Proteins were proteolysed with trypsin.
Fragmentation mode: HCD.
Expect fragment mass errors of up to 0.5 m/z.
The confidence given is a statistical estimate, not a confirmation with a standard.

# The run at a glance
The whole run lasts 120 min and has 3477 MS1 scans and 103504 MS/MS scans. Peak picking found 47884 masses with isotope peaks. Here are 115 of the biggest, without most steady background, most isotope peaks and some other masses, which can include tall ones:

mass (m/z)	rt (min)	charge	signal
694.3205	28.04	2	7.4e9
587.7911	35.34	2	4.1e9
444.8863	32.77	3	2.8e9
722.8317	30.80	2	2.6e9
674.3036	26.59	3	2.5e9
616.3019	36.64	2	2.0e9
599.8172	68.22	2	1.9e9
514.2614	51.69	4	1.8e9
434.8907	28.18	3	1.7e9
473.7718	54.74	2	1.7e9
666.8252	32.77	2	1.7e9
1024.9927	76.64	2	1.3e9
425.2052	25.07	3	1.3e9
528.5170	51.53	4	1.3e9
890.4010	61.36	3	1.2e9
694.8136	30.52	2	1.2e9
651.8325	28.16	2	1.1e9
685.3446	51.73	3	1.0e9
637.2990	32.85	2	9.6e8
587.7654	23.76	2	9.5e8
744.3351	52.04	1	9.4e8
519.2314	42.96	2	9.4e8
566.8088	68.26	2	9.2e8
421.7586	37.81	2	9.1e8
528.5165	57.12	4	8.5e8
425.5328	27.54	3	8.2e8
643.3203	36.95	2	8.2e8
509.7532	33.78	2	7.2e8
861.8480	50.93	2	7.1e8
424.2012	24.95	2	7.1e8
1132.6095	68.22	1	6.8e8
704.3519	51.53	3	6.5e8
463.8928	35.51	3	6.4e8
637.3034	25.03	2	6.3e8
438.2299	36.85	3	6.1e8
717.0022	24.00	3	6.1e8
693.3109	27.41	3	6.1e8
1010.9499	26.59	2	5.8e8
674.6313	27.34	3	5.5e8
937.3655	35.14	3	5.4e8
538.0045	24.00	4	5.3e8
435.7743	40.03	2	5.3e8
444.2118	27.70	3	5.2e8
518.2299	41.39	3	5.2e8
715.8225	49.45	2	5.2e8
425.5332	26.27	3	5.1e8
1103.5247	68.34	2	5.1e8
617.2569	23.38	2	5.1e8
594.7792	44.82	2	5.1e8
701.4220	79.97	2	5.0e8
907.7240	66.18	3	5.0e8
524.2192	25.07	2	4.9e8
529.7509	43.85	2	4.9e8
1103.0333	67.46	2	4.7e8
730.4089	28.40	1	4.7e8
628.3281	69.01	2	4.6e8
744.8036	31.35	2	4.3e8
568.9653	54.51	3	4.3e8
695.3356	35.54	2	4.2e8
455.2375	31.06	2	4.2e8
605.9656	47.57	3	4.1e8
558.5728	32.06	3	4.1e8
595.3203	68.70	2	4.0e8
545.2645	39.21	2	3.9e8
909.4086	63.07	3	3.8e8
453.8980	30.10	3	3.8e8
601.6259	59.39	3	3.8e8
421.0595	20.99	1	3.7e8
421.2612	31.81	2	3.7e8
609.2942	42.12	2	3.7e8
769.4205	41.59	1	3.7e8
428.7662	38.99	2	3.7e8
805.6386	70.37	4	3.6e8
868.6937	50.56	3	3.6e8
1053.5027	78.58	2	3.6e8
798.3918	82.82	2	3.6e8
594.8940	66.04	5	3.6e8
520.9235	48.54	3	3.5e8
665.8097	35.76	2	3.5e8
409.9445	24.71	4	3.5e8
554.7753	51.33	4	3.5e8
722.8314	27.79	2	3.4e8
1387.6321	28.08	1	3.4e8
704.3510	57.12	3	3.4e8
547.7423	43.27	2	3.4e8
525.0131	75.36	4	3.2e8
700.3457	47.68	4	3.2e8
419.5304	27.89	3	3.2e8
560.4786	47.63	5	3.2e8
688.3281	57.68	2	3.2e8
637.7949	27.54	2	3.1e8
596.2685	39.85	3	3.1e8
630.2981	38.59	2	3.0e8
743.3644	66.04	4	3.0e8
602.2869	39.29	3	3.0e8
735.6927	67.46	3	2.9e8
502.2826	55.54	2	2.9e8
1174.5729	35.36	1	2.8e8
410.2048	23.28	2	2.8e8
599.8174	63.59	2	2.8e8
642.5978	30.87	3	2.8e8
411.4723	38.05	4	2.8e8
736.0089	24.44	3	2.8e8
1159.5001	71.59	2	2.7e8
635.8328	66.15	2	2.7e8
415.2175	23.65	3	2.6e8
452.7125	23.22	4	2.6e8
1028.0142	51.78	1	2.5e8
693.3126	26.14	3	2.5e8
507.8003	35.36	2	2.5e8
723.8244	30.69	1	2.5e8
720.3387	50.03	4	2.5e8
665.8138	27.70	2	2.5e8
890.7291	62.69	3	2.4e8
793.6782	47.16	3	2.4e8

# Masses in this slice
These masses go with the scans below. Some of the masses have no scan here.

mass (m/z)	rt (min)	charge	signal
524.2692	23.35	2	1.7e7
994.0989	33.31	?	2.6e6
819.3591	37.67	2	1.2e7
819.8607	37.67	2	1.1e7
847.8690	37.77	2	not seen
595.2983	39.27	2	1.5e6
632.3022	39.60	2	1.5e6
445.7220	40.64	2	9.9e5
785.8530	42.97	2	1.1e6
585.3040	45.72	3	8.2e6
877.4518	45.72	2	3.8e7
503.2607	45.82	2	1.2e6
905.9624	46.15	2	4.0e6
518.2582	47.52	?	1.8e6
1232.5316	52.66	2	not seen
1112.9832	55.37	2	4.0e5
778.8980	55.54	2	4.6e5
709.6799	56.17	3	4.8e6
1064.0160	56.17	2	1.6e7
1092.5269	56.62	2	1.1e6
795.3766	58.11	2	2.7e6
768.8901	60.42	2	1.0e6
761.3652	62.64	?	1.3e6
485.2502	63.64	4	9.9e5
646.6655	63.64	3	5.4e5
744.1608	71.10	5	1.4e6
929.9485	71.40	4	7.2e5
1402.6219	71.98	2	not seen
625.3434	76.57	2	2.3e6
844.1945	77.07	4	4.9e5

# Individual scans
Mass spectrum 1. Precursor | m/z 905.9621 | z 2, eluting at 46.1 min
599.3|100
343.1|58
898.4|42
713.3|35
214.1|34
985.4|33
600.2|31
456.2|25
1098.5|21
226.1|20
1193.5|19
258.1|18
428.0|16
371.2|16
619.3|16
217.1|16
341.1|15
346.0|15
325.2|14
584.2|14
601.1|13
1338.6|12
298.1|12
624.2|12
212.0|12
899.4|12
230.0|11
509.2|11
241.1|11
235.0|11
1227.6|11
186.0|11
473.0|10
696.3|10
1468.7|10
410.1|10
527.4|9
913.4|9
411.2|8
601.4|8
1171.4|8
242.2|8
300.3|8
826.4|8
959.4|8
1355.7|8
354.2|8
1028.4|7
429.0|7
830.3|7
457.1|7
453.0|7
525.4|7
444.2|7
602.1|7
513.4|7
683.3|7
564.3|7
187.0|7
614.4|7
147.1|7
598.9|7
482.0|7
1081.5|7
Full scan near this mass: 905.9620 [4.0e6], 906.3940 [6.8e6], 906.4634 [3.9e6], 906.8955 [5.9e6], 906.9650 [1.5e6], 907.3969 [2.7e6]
Candidates, best first:
- [Carbamidomethyl]-VGELQELSPSDPQVQK | moderate
Peak annotations: [(147.1, "y_1"), (186.0, "a_2"), (214.1, "b_2"), (258.1, "y_2-NH3"), (325.2, "b_3-H2O"), (343.1, "b_3"), (456.2, "b_4"), (457.1, "b_4 13C"), (584.2, "b_5"), (599.3, "y_5"), (600.2, "y_5 13C"), (614.4, "y_11++"), (696.3, "b_6-NH3"), (713.3, "b_6"), (826.4, "b_7"), (898.4, "y_8"), (899.4, "y_8 13C"), (913.4, "b_8"), (985.4, "y_9"), (1081.5, "y_10-NH3"), (1098.5, "y_10"), (1227.6, "y_11"), (1338.6, "y_12-NH3"), (1355.7, "y_12"), (1468.7, "y_13")]

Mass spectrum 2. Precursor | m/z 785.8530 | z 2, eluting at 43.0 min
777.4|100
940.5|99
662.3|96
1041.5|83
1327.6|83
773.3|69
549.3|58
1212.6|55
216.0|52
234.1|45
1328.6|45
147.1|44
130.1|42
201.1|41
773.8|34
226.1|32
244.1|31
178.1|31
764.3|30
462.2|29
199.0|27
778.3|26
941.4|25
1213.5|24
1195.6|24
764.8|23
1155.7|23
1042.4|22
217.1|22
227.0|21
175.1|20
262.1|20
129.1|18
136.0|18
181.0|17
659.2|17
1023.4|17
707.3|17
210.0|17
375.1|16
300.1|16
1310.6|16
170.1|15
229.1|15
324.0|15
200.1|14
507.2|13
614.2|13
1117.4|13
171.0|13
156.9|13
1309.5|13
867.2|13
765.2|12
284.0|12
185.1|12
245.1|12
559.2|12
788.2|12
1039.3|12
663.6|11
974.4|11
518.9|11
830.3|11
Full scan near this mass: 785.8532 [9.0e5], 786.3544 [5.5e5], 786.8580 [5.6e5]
Candidates, best first:
- NEDGNTYDLSSLSR | very strong
Peak annotations: [(136.0, "immonium Y"), (175.1, "y_1"), (216.0, "a_2"), (226.1, "b_2-H2O"), (244.1, "b_2"), (262.1, "y_2"), (375.1, "y_3"), (462.2, "y_4"), (549.3, "y_5"), (614.2, "b_6-NH3"), (662.3, "y_6"), (777.4, "y_7"), (778.3, "y_7 13C"), (940.5, "y_8"), (941.4, "y_8 13C"), (1041.5, "y_9"), (1042.4, "y_9 13C"), (1155.7, "y_10"), (1195.6, "y_11-NH3"), (1212.6, "y_11"), (1213.5, "y_11 13C"), (1309.5, "b_12"), (1310.6, "y_12-NH3"), (1327.6, "y_12"), (1328.6, "y_12 13C")]

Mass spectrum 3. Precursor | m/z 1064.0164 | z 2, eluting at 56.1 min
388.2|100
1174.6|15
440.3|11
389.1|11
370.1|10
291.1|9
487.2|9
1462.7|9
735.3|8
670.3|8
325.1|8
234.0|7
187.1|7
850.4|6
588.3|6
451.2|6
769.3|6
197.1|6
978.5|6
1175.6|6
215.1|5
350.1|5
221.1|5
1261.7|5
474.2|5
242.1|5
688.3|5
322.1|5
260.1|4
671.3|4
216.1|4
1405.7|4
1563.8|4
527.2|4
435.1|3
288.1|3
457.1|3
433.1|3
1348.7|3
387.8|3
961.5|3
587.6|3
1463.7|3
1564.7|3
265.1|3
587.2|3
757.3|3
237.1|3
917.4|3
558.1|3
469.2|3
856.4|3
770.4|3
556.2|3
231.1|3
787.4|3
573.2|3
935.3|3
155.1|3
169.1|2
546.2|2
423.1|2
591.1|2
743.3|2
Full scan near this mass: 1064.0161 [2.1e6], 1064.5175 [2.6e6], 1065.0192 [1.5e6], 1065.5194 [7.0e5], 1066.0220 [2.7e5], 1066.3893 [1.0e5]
Candidates, best first:
- ITYGETGGSSPVQDFTVPGSK | very strong
Peak annotations: [(187.1, "a_2"), (197.1, "b_2-H2O"), (215.1, "b_2"), (234.0, "y_2"), (291.1, "y_3"), (350.1, "a_3"), (370.1, "y_4-H2O"), (388.2, "y_4"), (389.1, "y_4 13C"), (435.1, "b_4"), (469.2, "y_5-H2O"), (487.2, "y_5"), (546.2, "b_5-H2O"), (588.3, "y_6"), (735.3, "y_7"), (850.4, "y_8"), (935.3, "b_10-H2O"), (961.5, "y_9-NH3"), (978.5, "y_9"), (1174.6, "y_11"), (1175.6, "y_11 13C"), (1261.7, "y_12"), (1348.7, "y_13"), (1405.7, "y_14"), (1462.7, "y_15"), (1463.7, "y_15 13C"), (1563.8, "y_16"), (1564.7, "y_16 13C")]

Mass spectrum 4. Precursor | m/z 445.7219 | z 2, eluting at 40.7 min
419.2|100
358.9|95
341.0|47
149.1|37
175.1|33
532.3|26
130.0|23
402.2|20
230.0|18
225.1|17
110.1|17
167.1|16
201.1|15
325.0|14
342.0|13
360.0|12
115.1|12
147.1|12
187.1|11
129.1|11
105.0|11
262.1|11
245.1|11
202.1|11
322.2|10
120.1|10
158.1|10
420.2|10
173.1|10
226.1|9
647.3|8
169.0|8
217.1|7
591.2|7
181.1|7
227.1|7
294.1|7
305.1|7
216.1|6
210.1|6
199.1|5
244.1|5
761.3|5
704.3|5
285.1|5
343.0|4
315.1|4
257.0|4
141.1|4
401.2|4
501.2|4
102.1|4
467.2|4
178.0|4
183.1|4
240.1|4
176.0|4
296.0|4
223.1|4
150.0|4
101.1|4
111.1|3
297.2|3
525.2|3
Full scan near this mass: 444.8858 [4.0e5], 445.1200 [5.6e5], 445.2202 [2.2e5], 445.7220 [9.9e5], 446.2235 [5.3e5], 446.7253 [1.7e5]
Candidates, best first:
- EGGDIPFR | very strong
Peak annotations: [(102.1, "a_1"), (120.1, "immonium F"), (158.1, "y_1-NH3"), (169.0, "b_2-H2O"), (175.1, "y_1"), (187.1, "b_2"), (216.1, "a_3"), (244.1, "b_3"), (305.1, "y_2-NH3"), (322.2, "y_2"), (341.0, "b_4-H2O"), (401.2, "y_3-H2O"), (402.2, "y_3-NH3"), (419.2, "y_3"), (420.2, "y_3 13C"), (532.3, "y_4"), (647.3, "y_5"), (704.3, "y_6"), (761.3, "y_7")]

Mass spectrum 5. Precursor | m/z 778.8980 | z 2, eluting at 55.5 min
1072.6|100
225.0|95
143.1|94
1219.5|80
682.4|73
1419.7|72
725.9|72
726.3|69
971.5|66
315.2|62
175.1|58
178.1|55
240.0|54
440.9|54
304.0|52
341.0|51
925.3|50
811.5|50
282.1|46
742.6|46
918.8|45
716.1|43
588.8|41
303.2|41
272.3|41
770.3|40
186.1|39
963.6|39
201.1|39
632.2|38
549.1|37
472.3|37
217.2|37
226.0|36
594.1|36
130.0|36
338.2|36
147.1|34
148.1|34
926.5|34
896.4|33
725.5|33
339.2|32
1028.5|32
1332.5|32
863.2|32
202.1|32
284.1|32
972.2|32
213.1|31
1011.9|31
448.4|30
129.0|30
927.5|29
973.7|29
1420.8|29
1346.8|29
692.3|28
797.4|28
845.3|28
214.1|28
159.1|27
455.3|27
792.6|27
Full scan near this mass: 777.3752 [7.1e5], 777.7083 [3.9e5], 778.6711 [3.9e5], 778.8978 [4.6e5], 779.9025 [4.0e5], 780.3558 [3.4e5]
Candidates, best first:
- HSLFTC[Carbamidomethyl]EPITVPR | very strong
Peak annotations: [(175.1, "y_1"), (225.0, "b_2"), (272.3, "y_2"), (338.2, "b_3"), (455.3, "y_4-NH3"), (472.3, "y_4"), (682.4, "y_6"), (692.3, "b_12++"), (811.5, "y_7"), (971.5, "y_8"), (1072.6, "y_9"), (1219.5, "y_10"), (1332.5, "y_11"), (1419.7, "y_12"), (1420.8, "y_12 13C")]

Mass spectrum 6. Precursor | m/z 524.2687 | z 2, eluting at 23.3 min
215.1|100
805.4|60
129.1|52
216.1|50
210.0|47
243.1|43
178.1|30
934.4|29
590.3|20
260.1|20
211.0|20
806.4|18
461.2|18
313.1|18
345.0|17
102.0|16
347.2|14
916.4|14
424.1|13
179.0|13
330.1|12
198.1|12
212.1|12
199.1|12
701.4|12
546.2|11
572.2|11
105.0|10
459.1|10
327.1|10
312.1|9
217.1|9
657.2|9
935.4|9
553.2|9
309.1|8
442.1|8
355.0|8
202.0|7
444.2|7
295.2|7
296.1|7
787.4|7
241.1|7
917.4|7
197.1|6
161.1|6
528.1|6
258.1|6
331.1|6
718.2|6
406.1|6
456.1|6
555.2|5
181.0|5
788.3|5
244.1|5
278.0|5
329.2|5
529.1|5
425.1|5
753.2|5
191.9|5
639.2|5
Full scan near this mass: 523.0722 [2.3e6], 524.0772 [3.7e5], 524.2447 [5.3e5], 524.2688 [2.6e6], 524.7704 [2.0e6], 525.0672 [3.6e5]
Candidates, best first:
- IESQENSKL | very strong
Peak annotations: [(215.1, "a_2"), (243.1, "b_2"), (260.1, "y_2"), (312.1, "b_3-H2O"), (329.2, "y_3-H2O"), (330.1, "b_3"), (347.2, "y_3"), (444.2, "y_4-NH3"), (461.2, "y_4"), (572.2, "y_5-H2O"), (590.3, "y_5"), (701.4, "b_6 or y_6-NH3"), (718.2, "y_6"), (787.4, "y_7-H2O"), (805.4, "y_7"), (806.4, "y_7 13C"), (916.4, "b_8"), (934.4, "y_8"), (935.4, "y_8 13C")]

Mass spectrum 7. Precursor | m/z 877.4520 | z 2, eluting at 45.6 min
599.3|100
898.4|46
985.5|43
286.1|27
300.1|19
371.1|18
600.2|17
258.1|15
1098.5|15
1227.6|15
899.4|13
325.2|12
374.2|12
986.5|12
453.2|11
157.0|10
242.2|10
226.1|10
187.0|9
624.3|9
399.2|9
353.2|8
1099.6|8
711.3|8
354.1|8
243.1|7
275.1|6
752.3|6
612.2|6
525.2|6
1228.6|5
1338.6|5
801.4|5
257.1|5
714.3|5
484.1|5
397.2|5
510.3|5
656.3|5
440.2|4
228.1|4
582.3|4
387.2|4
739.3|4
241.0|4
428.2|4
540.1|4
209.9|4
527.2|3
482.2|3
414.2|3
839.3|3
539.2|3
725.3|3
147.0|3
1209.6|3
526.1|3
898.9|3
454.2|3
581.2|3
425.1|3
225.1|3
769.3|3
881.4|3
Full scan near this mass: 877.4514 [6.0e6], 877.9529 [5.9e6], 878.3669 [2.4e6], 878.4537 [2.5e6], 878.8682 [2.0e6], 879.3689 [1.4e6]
Candidates, best first:
- VGELQELSPSDPQVQK | very strong
Peak annotations: [(147.0, "y_1"), (157.0, "b_2"), (257.1, "y_2-H2O"), (258.1, "a_3 or y_2-NH3"), (275.1, "y_2"), (286.1, "b_3"), (371.1, "a_4"), (374.2, "y_3"), (399.2, "b_4"), (510.3, "b_5-NH3"), (527.2, "b_5"), (581.2, "y_5-H2O"), (582.3, "y_5-NH3"), (599.3, "y_5"), (600.2, "y_5 13C"), (656.3, "b_6"), (714.3, "y_6"), (752.3, "b_7-NH3"), (769.3, "b_7"), (801.4, "y_7"), (839.3, "b_8-NH3"), (881.4, "y_8-NH3"), (898.4, "y_8"), (985.5, "y_9"), (986.5, "y_9 13C"), (1098.5, "y_10"), (1099.6, "y_10 13C"), (1209.6, "y_11-H2O"), (1227.6, "y_11"), (1228.6, "y_11 13C"), (1338.6, "y_12-NH3")]

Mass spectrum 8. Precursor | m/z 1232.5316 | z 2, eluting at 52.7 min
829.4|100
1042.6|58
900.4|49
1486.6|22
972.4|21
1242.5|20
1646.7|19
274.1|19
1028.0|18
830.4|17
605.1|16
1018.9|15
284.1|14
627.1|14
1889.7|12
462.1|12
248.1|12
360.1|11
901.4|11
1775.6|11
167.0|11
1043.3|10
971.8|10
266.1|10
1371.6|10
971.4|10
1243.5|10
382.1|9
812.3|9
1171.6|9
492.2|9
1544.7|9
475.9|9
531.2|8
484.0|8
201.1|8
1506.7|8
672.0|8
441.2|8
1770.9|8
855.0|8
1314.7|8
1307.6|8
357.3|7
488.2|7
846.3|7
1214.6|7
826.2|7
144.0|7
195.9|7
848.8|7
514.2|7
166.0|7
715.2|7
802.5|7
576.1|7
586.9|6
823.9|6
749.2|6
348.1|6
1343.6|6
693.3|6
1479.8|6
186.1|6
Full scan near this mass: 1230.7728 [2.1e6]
Candidates, best first:
- SC[Carbamidomethyl]VDINEC[Carbamidomethyl]DEAEAAAPLC[Carbamidomethyl]VNAR | very strong
Peak annotations: [(248.1, "b_2"), (360.1, "y_3"), (441.2, "y_4-H2O"), (462.1, "b_4"), (715.2, "y_6-NH3"), (812.3, "y_7-NH3"), (823.9, "y_15++"), (829.4, "y_7"), (830.4, "y_7 13C"), (900.4, "y_8"), (901.4, "y_8 13C"), (971.4, "y_9"), (1042.6, "y_10"), (1171.6, "y_11"), (1242.5, "y_12"), (1243.5, "y_12 13C"), (1371.6, "y_13"), (1486.6, "y_14"), (1646.7, "y_15"), (1775.6, "y_16"), (1889.7, "y_17")]

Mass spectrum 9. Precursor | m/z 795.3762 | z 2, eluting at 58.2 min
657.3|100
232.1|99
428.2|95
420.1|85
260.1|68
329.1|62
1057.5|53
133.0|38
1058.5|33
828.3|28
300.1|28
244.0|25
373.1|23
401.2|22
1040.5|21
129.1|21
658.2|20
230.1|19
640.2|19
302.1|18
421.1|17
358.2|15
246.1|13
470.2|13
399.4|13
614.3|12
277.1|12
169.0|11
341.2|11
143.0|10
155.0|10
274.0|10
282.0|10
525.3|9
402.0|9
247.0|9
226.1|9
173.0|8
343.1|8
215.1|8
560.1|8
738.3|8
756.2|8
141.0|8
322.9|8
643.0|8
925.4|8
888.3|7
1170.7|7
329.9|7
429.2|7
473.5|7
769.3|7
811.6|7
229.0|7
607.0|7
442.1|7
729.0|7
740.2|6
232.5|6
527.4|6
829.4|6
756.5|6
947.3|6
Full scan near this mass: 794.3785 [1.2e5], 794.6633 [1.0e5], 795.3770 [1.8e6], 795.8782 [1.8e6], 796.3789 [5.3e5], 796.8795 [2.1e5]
Candidates, best first:
- C[Carbamidomethyl]VC[Carbamidomethyl]LPGFVPSDKPN | very strong
Peak annotations: [(133.0, "y_1 or a_1"), (230.1, "y_2"), (232.1, "a_2"), (260.1, "b_2"), (341.2, "y_3-NH3"), (358.2, "y_3"), (420.1, "b_3"), (421.1, "b_3 13C"), (560.1, "y_5"), (640.2, "y_6-NH3"), (657.3, "y_6"), (658.2, "y_6 13C"), (738.3, "y_7-H2O"), (1040.5, "y_10-NH3"), (1057.5, "y_10"), (1058.5, "y_10 13C"), (1170.7, "y_11")]

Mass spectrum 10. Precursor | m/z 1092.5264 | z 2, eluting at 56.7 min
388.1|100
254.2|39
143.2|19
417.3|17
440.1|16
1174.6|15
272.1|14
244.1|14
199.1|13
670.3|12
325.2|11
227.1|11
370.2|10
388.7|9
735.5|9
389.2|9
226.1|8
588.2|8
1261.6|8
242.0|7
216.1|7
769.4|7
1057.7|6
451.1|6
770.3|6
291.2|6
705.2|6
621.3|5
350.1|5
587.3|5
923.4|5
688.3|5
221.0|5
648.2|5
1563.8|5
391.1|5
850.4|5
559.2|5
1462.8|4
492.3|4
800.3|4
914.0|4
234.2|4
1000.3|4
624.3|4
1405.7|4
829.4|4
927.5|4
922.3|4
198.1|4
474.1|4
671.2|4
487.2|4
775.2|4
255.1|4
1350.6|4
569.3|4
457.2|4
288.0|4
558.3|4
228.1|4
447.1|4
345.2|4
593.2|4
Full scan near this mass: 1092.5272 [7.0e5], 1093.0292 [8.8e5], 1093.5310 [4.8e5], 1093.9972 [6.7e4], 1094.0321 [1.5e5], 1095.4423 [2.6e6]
Compared with scan 3, the neutral mass is about 57.02 Da heavier. The peaks in common include that scan's y_6, y_7, y_8, y_11, y_12, y_14, y_15 and y_16. Shifted by that mass: that scan's b_2 to 272.1, b_4 to 492.3.
Candidates, best first:
- [Carbamidomethyl]-ITYGETGGSSPVQDFTVPGSK | moderate
Peak annotations: [(143.2, "a_1"), (216.1, "y_2-H2O"), (234.2, "y_2"), (244.1, "a_2"), (254.2, "b_2-H2O"), (272.1, "b_2"), (291.2, "y_3"), (370.2, "y_4-H2O"), (388.1, "y_4"), (417.3, "b_3-H2O"), (474.1, "b_4-H2O"), (487.2, "y_5"), (492.3, "b_4"), (588.2, "y_6"), (593.2, "a_5"), (621.3, "b_5"), (705.2, "b_6-NH3"), (735.5, "y_7"), (850.4, "y_8"), (923.4, "b_9"), (1174.6, "y_11"), (1261.6, "y_12"), (1405.7, "y_14"), (1462.8, "y_15"), (1563.8, "y_16")]

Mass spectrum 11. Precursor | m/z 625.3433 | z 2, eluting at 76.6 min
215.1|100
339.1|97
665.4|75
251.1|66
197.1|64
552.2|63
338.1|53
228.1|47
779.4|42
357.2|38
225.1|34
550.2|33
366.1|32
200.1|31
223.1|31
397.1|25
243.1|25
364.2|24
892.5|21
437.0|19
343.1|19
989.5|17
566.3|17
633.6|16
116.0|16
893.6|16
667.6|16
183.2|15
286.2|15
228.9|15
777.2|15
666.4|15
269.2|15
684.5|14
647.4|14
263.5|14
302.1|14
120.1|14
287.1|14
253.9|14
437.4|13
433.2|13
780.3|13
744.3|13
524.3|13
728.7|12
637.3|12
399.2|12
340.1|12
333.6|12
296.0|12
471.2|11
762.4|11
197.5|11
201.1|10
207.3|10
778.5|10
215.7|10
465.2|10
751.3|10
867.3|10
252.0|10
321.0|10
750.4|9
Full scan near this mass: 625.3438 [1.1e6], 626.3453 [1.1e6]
Candidates, best first:
- ELNLDVSIHLP | very strong
Peak annotations: [(116.0, "y_1"), (215.1, "a_2"), (225.1, "b_2-H2O"), (243.1, "b_2"), (339.1, "b_3-H2O"), (357.2, "b_3"), (366.1, "y_3"), (566.3, "y_5"), (647.4, "y_6-H2O"), (665.4, "y_6"), (666.4, "y_6 13C"), (762.4, "y_7-H2O"), (989.5, "y_9-H2O")]

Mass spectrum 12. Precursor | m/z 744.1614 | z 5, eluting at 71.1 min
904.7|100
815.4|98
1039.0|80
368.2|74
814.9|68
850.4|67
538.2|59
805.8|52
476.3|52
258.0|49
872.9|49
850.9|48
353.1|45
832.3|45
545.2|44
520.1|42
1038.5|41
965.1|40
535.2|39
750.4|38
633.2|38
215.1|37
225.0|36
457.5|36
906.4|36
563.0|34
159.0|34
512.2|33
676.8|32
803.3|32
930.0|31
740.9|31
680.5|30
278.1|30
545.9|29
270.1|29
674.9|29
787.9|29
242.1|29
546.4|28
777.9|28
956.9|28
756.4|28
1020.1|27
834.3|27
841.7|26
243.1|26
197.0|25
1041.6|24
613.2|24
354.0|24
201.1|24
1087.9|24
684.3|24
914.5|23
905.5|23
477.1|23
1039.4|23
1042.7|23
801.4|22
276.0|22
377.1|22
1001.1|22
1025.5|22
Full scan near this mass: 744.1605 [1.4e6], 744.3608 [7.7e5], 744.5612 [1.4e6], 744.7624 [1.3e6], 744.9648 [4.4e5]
Candidates, best first: no peptide assigned

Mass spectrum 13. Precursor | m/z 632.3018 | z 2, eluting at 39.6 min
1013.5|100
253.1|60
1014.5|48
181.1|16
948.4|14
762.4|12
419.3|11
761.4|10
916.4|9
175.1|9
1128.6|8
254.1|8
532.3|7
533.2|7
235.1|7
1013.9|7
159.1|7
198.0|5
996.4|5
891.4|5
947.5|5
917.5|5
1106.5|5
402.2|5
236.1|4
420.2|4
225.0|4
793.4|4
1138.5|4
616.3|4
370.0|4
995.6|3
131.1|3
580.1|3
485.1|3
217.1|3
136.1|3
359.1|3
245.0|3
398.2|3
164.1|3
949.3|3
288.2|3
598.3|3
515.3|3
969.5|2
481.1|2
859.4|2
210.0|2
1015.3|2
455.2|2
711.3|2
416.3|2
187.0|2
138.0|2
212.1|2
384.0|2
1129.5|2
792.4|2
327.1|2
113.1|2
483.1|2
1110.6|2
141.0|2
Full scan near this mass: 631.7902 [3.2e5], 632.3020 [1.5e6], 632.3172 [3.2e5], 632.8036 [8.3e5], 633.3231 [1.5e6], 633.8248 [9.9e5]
Against scan 4, the neutral mass is about 373.16 Da heavier. Recurring here: that scan's y_1, y_3 and y_7.
Candidates, best first:
- GTGTGEGGDIPFR | strong
Peak annotations: [(131.1, "a_2"), (141.0, "b_2-H2O"), (159.1, "b_2"), (175.1, "y_1"), (198.0, "b_3-H2O"), (402.2, "y_3-NH3"), (419.3, "y_3"), (420.2, "y_3 13C"), (485.1, "b_6-H2O"), (515.3, "y_4-NH3"), (761.4, "y_7"), (947.5, "y_9")]

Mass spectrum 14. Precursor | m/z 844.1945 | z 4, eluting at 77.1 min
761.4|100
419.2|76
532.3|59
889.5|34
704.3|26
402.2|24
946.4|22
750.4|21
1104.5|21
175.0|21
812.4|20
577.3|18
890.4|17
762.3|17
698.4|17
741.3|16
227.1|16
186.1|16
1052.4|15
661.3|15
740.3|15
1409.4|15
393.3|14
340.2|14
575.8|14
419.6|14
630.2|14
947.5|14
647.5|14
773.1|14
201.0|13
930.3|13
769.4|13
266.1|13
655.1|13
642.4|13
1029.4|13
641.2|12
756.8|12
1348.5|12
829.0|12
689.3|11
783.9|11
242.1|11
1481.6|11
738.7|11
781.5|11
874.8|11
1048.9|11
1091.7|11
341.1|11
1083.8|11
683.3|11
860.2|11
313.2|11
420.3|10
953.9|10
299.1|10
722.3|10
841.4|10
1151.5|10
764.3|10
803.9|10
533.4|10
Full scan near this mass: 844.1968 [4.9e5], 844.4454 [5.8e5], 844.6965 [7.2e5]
Candidates, best first:
- IKANLLSPFGKNPELQVDFGTGTGQGGDIPFR | strong
Peak annotations: [(175.0, "y_1"), (242.1, "b_2"), (313.2, "b_3"), (419.2, "y_3"), (532.3, "y_4"), (533.4, "y_4 13C"), (642.4, "b_12++"), (704.3, "y_6"), (722.3, "b_7-H2O"), (740.3, "b_7"), (761.4, "y_7"), (762.3, "y_7 13C"), (812.4, "y_16++ or b_15++"), (889.5, "y_8"), (890.4, "y_8 13C"), (946.4, "y_9"), (947.5, "y_9 13C"), (1029.4, "y_10-H2O"), (1104.5, "y_11")]

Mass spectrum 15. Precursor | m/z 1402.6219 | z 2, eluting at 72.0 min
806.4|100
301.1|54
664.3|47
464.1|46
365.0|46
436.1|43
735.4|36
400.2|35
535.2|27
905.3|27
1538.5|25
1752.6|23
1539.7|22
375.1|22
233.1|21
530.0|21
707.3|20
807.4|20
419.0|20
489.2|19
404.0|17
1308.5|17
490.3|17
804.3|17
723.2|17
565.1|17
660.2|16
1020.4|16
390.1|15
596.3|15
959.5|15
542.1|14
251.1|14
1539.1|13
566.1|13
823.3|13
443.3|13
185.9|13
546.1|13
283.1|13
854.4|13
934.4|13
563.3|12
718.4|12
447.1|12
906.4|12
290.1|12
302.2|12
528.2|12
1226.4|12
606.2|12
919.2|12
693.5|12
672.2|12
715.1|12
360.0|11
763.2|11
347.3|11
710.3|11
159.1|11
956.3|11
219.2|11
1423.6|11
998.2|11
Candidates, best first:
- YSNVVFLEVDVDDC[Carbamidomethyl]QDVAAEC[Carbamidomethyl]EVK with an M+1 precursor | strong
Peak annotations: [(233.1, "b_2-H2O"), (251.1, "b_2"), (365.0, "b_3"), (375.1, "y_3"), (436.1, "a_4"), (447.1, "b_4-NH3"), (464.1, "b_4"), (535.2, "y_4"), (563.3, "b_5"), (664.3, "y_5"), (710.3, "b_6"), (735.4, "y_6"), (806.4, "y_7 or b_7-NH3"), (823.3, "b_7"), (905.3, "y_8"), (906.4, "y_8 13C"), (934.4, "b_8-H2O"), (1020.4, "y_9"), (1308.5, "y_11"), (1423.6, "y_12"), (1538.5, "y_13"), (1752.6, "y_15")]

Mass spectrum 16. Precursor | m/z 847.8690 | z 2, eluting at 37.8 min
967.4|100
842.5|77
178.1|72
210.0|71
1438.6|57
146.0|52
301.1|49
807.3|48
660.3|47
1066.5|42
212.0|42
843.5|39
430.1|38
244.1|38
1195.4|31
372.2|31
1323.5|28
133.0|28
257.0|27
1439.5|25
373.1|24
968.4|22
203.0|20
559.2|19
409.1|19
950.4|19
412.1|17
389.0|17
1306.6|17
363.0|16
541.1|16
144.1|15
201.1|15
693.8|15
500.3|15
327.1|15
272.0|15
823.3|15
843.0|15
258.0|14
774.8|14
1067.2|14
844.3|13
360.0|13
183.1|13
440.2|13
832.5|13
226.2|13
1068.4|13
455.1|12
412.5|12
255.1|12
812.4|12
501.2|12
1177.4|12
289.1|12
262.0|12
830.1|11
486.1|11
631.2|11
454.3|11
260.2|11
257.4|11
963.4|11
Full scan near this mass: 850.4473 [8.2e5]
Candidates, best first: no reliable match

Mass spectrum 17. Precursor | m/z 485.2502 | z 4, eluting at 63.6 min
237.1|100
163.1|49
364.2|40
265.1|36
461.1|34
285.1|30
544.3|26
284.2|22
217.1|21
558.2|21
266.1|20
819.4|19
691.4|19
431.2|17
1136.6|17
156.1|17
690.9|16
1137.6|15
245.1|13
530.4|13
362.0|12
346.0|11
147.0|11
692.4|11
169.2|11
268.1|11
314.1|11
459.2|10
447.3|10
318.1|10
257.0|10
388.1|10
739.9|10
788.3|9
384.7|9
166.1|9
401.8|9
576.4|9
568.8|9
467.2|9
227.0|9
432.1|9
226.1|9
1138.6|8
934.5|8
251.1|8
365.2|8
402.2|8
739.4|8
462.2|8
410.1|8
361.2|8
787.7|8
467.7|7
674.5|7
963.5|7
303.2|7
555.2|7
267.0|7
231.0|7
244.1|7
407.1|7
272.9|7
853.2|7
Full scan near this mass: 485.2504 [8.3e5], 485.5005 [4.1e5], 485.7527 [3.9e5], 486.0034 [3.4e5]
Candidates, best first:
- TYVPPPFSDDKFIFHK | very strong
Peak annotations: [(147.0, "y_1"), (231.0, "b_4++"), (237.1, "a_2"), (265.1, "b_2"), (284.2, "y_2"), (346.0, "b_3-H2O or y_5++"), (364.2, "b_3"), (365.2, "b_3 13C"), (431.2, "y_3"), (461.1, "b_4 or y_11+++"), (467.7, "y_7++"), (544.3, "y_4"), (558.2, "b_5"), (568.8, "y_9++"), (690.9, "y_11++"), (691.4, "y_5"), (692.4, "y_5 13C"), (739.4, "y_12++"), (787.7, "y_13++"), (819.4, "y_6"), (934.5, "y_7"), (1136.6, "y_9"), (1137.6, "y_9 13C")]

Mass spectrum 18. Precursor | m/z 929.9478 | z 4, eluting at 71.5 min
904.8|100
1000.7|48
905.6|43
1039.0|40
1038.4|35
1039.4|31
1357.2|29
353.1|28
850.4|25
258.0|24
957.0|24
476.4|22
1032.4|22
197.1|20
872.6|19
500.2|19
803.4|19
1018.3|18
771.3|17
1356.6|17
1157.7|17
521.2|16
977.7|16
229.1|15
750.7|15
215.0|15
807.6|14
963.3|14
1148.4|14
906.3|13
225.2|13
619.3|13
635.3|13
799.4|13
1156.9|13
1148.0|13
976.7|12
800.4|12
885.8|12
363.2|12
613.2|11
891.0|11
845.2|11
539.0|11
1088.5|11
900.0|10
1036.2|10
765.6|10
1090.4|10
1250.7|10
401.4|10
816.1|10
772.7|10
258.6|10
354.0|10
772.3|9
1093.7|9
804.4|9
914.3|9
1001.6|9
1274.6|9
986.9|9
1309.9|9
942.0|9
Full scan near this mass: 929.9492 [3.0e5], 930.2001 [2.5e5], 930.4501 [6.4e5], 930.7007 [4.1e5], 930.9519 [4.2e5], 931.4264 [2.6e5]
Candidates, best first: unknown

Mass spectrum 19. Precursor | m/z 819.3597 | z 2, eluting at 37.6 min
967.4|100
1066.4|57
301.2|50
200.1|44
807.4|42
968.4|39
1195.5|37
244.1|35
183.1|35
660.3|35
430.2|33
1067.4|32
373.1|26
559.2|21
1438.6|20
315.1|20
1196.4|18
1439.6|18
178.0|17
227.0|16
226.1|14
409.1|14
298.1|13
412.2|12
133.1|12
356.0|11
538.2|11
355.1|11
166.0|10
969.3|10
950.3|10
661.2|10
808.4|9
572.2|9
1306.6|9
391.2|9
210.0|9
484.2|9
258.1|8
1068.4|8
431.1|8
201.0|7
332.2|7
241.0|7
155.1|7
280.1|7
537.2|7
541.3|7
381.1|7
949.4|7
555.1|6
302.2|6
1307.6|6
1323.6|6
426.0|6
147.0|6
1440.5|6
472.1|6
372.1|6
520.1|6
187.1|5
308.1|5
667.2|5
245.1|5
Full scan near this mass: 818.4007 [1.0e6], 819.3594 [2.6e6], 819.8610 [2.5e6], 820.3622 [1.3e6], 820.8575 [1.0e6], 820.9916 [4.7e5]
Candidates, best first:
- AQDQEVC[Carbamidomethyl]FTEEGPK | very strong
Peak annotations: [(147.0, "y_1"), (183.1, "b_2-NH3"), (200.1, "b_2"), (226.1, "y_2-H2O"), (227.0, "y_2-NH3"), (244.1, "y_2"), (298.1, "b_3-NH3"), (301.2, "y_3"), (315.1, "b_3"), (412.2, "y_4-H2O"), (426.0, "b_4-NH3"), (430.2, "y_4"), (431.1, "y_4 13C"), (484.2, "y_8++"), (541.3, "y_5-H2O"), (555.1, "b_5-NH3"), (559.2, "y_5"), (572.2, "b_5"), (660.3, "y_6"), (661.2, "y_6 13C"), (807.4, "y_7"), (808.4, "y_7 13C"), (949.4, "y_8-H2O"), (950.3, "y_8-NH3 or a_8"), (967.4, "y_8"), (968.4, "y_8 13C"), (1066.4, "y_9"), (1067.4, "y_9 13C"), (1195.5, "y_10"), (1196.4, "y_10 13C"), (1306.6, "y_11-NH3"), (1307.6, "y_11-NH3 13C"), (1323.6, "y_11"), (1438.6, "y_12"), (1439.6, "y_12 13C")]

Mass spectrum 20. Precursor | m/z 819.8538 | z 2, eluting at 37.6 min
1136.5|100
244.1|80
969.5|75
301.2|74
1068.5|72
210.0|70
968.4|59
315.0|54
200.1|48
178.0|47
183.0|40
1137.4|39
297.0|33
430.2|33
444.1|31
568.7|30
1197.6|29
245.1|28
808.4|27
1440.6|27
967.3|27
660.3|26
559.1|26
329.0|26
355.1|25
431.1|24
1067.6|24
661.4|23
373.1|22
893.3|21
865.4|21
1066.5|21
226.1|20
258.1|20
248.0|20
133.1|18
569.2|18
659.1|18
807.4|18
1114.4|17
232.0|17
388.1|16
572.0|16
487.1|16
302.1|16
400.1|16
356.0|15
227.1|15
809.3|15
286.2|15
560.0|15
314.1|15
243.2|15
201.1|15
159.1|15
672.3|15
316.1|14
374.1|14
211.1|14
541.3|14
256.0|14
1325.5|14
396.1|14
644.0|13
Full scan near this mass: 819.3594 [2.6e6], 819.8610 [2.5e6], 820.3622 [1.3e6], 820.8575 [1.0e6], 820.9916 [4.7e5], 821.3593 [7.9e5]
Against scan 19, this peptide measures about 0.99 Da heavier. Recurring here: that scan's y_2, y_3, y_4, y_5, y_6, y_7, y_8 and y_9.
Candidates, best first:
- AQDQ[Deamidated]EVC[Carbamidomethyl]FTEEGPK | strong
Peak annotations: [(183.0, "b_2-NH3"), (200.1, "b_2"), (226.1, "y_2-H2O"), (244.1, "y_2"), (297.0, "b_3-H2O"), (301.2, "y_3"), (315.0, "b_3"), (430.2, "y_4"), (444.1, "b_4"), (541.3, "y_5-H2O"), (559.1, "y_5"), (660.3, "y_6"), (672.3, "b_6"), (807.4, "y_7"), (967.3, "y_8"), (1066.5, "y_9")]

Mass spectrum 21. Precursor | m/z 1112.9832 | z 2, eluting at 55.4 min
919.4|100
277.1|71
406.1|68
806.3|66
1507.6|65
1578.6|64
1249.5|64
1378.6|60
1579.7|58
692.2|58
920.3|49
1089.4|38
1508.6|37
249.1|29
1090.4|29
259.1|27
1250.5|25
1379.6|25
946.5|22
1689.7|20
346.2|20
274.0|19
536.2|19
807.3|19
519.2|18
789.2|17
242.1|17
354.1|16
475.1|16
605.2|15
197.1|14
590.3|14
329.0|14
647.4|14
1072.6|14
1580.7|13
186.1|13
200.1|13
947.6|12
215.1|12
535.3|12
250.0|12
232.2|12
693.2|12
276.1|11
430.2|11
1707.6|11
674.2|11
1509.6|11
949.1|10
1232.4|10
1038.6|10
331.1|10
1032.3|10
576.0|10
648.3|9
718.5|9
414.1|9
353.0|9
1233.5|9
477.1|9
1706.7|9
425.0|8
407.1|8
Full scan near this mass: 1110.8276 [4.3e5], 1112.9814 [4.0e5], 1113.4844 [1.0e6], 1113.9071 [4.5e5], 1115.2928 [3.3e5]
Candidates, best first:
- FEELQAEEC[Carbamidomethyl]GILNGC[Carbamidomethyl]ENGR | very strong
Peak annotations: [(215.1, "y_2-NH3"), (232.2, "y_2"), (249.1, "a_2"), (259.1, "b_2-H2O"), (277.1, "b_2"), (329.0, "y_3-NH3"), (346.2, "y_3"), (406.1, "b_3"), (407.1, "b_3 13C"), (475.1, "y_4"), (519.2, "b_4"), (647.4, "b_5"), (674.2, "y_6-H2O"), (692.2, "y_6"), (693.2, "y_6 13C"), (789.2, "y_7-NH3"), (806.3, "y_7"), (807.3, "y_7 13C"), (919.4, "y_8"), (920.3, "y_8 13C"), (1032.3, "y_9"), (1089.4, "y_10"), (1090.4, "y_10 13C"), (1232.4, "y_11-NH3"), (1233.5, "y_11-NH3 13C"), (1249.5, "y_11"), (1250.5, "y_11 13C"), (1378.6, "y_12"), (1379.6, "y_12 13C"), (1507.6, "y_13"), (1508.6, "y_13 13C"), (1578.6, "y_14"), (1579.7, "y_14 13C"), (1689.7, "y_15-NH3"), (1706.7, "y_15"), (1707.6, "y_15 13C")]

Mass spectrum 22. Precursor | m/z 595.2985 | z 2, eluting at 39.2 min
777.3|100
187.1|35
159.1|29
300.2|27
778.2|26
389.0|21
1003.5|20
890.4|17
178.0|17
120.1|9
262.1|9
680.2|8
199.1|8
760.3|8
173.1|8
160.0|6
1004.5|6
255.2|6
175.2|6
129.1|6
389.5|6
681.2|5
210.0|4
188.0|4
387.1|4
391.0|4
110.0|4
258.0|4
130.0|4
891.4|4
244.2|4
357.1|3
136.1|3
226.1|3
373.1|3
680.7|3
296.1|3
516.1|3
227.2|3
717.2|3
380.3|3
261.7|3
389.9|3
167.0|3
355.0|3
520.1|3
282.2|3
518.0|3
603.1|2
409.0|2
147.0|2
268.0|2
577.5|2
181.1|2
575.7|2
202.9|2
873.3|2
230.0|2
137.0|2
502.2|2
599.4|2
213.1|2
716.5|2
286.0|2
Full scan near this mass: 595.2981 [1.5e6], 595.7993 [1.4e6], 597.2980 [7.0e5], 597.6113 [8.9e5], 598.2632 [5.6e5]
Candidates, best first:
- SVLLPC[Carbamidomethyl]EESR | very strong
Peak annotations: [(159.1, "a_2"), (175.2, "y_1"), (187.1, "b_2"), (244.2, "y_2-H2O"), (262.1, "y_2"), (282.2, "b_3-H2O"), (300.2, "b_3"), (389.0, "y_6++"), (520.1, "y_4"), (680.2, "y_5"), (760.3, "y_6-NH3"), (777.3, "y_6"), (778.2, "y_6 13C"), (873.3, "y_7-NH3"), (890.4, "y_7"), (891.4, "y_7 13C"), (1003.5, "y_8"), (1004.5, "y_8 13C")]

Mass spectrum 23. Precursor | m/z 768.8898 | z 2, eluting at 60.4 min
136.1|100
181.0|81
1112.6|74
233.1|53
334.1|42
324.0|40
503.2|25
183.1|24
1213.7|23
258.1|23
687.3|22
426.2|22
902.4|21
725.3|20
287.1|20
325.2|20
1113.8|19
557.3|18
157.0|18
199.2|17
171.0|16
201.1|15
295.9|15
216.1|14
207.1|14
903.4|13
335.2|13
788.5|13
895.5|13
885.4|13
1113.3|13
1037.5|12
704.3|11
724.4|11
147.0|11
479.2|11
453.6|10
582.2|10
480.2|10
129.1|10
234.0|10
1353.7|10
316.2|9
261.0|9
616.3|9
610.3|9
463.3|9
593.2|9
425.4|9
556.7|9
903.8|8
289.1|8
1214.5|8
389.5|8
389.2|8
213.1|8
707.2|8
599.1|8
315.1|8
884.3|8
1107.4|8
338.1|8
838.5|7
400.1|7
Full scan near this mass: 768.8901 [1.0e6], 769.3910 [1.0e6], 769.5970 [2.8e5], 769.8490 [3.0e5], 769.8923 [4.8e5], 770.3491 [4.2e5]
Candidates, best first:
- YC[Carbamidomethyl]TPLNTALNLEK | very strong
Peak annotations: [(129.1, "y_1-H2O"), (147.0, "y_1"), (258.1, "y_2-H2O"), (295.9, "a_2"), (324.0, "b_2"), (389.2, "y_3"), (503.2, "y_4"), (556.7, "y_10++"), (616.3, "y_5"), (687.3, "y_6"), (788.5, "y_7"), (884.3, "y_8-H2O"), (885.4, "y_8-NH3"), (902.4, "y_8"), (1112.6, "y_10"), (1213.7, "y_11")]

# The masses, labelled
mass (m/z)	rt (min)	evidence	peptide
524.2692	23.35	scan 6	IESQENSKL
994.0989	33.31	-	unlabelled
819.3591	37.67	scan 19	AQDQEVC[Carbamidomethyl]FTEEGPK
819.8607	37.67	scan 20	AQDQ[Deamidated]EVC[Carbamidomethyl]FTEEGPK
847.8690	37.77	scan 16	unlabelled
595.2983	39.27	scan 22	SVLLPC[Carbamidomethyl]EESR
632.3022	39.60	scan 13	GTGTGEGGDIPFR
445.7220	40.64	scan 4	EGGDIPFR
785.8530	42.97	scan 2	NEDGNTYDLSSLSR
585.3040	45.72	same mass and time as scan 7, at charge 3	VGELQELSPSDPQVQK
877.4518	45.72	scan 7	VGELQELSPSDPQVQK
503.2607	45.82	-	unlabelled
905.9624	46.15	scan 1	[Carbamidomethyl]-VGELQELSPSDPQVQK (uncertain)
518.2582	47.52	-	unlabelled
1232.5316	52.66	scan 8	SC[Carbamidomethyl]VDINEC[Carbamidomethyl]DEAEAAAPLC[Carbamidomethyl]VNAR
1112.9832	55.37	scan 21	FEELQAEEC[Carbamidomethyl]GILNGC[Carbamidomethyl]ENGR
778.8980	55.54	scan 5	HSLFTC[Carbamidomethyl]EPITVPR
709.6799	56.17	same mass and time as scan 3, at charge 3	ITYGETGGSSPVQDFTVPGSK
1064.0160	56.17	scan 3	ITYGETGGSSPVQDFTVPGSK
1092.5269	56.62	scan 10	[Carbamidomethyl]-ITYGETGGSSPVQDFTVPGSK (uncertain)
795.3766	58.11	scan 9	C[Carbamidomethyl]VC[Carbamidomethyl]LPGFVPSDKPN
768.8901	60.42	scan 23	YC[Carbamidomethyl]TPLNTALNLEK
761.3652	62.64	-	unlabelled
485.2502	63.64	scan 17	TYVPPPFSDDKFIFHK
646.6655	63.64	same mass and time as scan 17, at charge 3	TYVPPPFSDDKFIFHK
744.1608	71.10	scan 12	unlabelled
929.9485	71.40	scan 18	unlabelled
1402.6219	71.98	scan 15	YSNVVFLEVDVDDC[Carbamidomethyl]QDVAAEC[Carbamidomethyl]EVK with an M+1 precursor
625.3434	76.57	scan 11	ELNLDVSIHLP
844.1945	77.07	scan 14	IKANLLSPFGKNPELQVDFGTGTGQGGDIPFR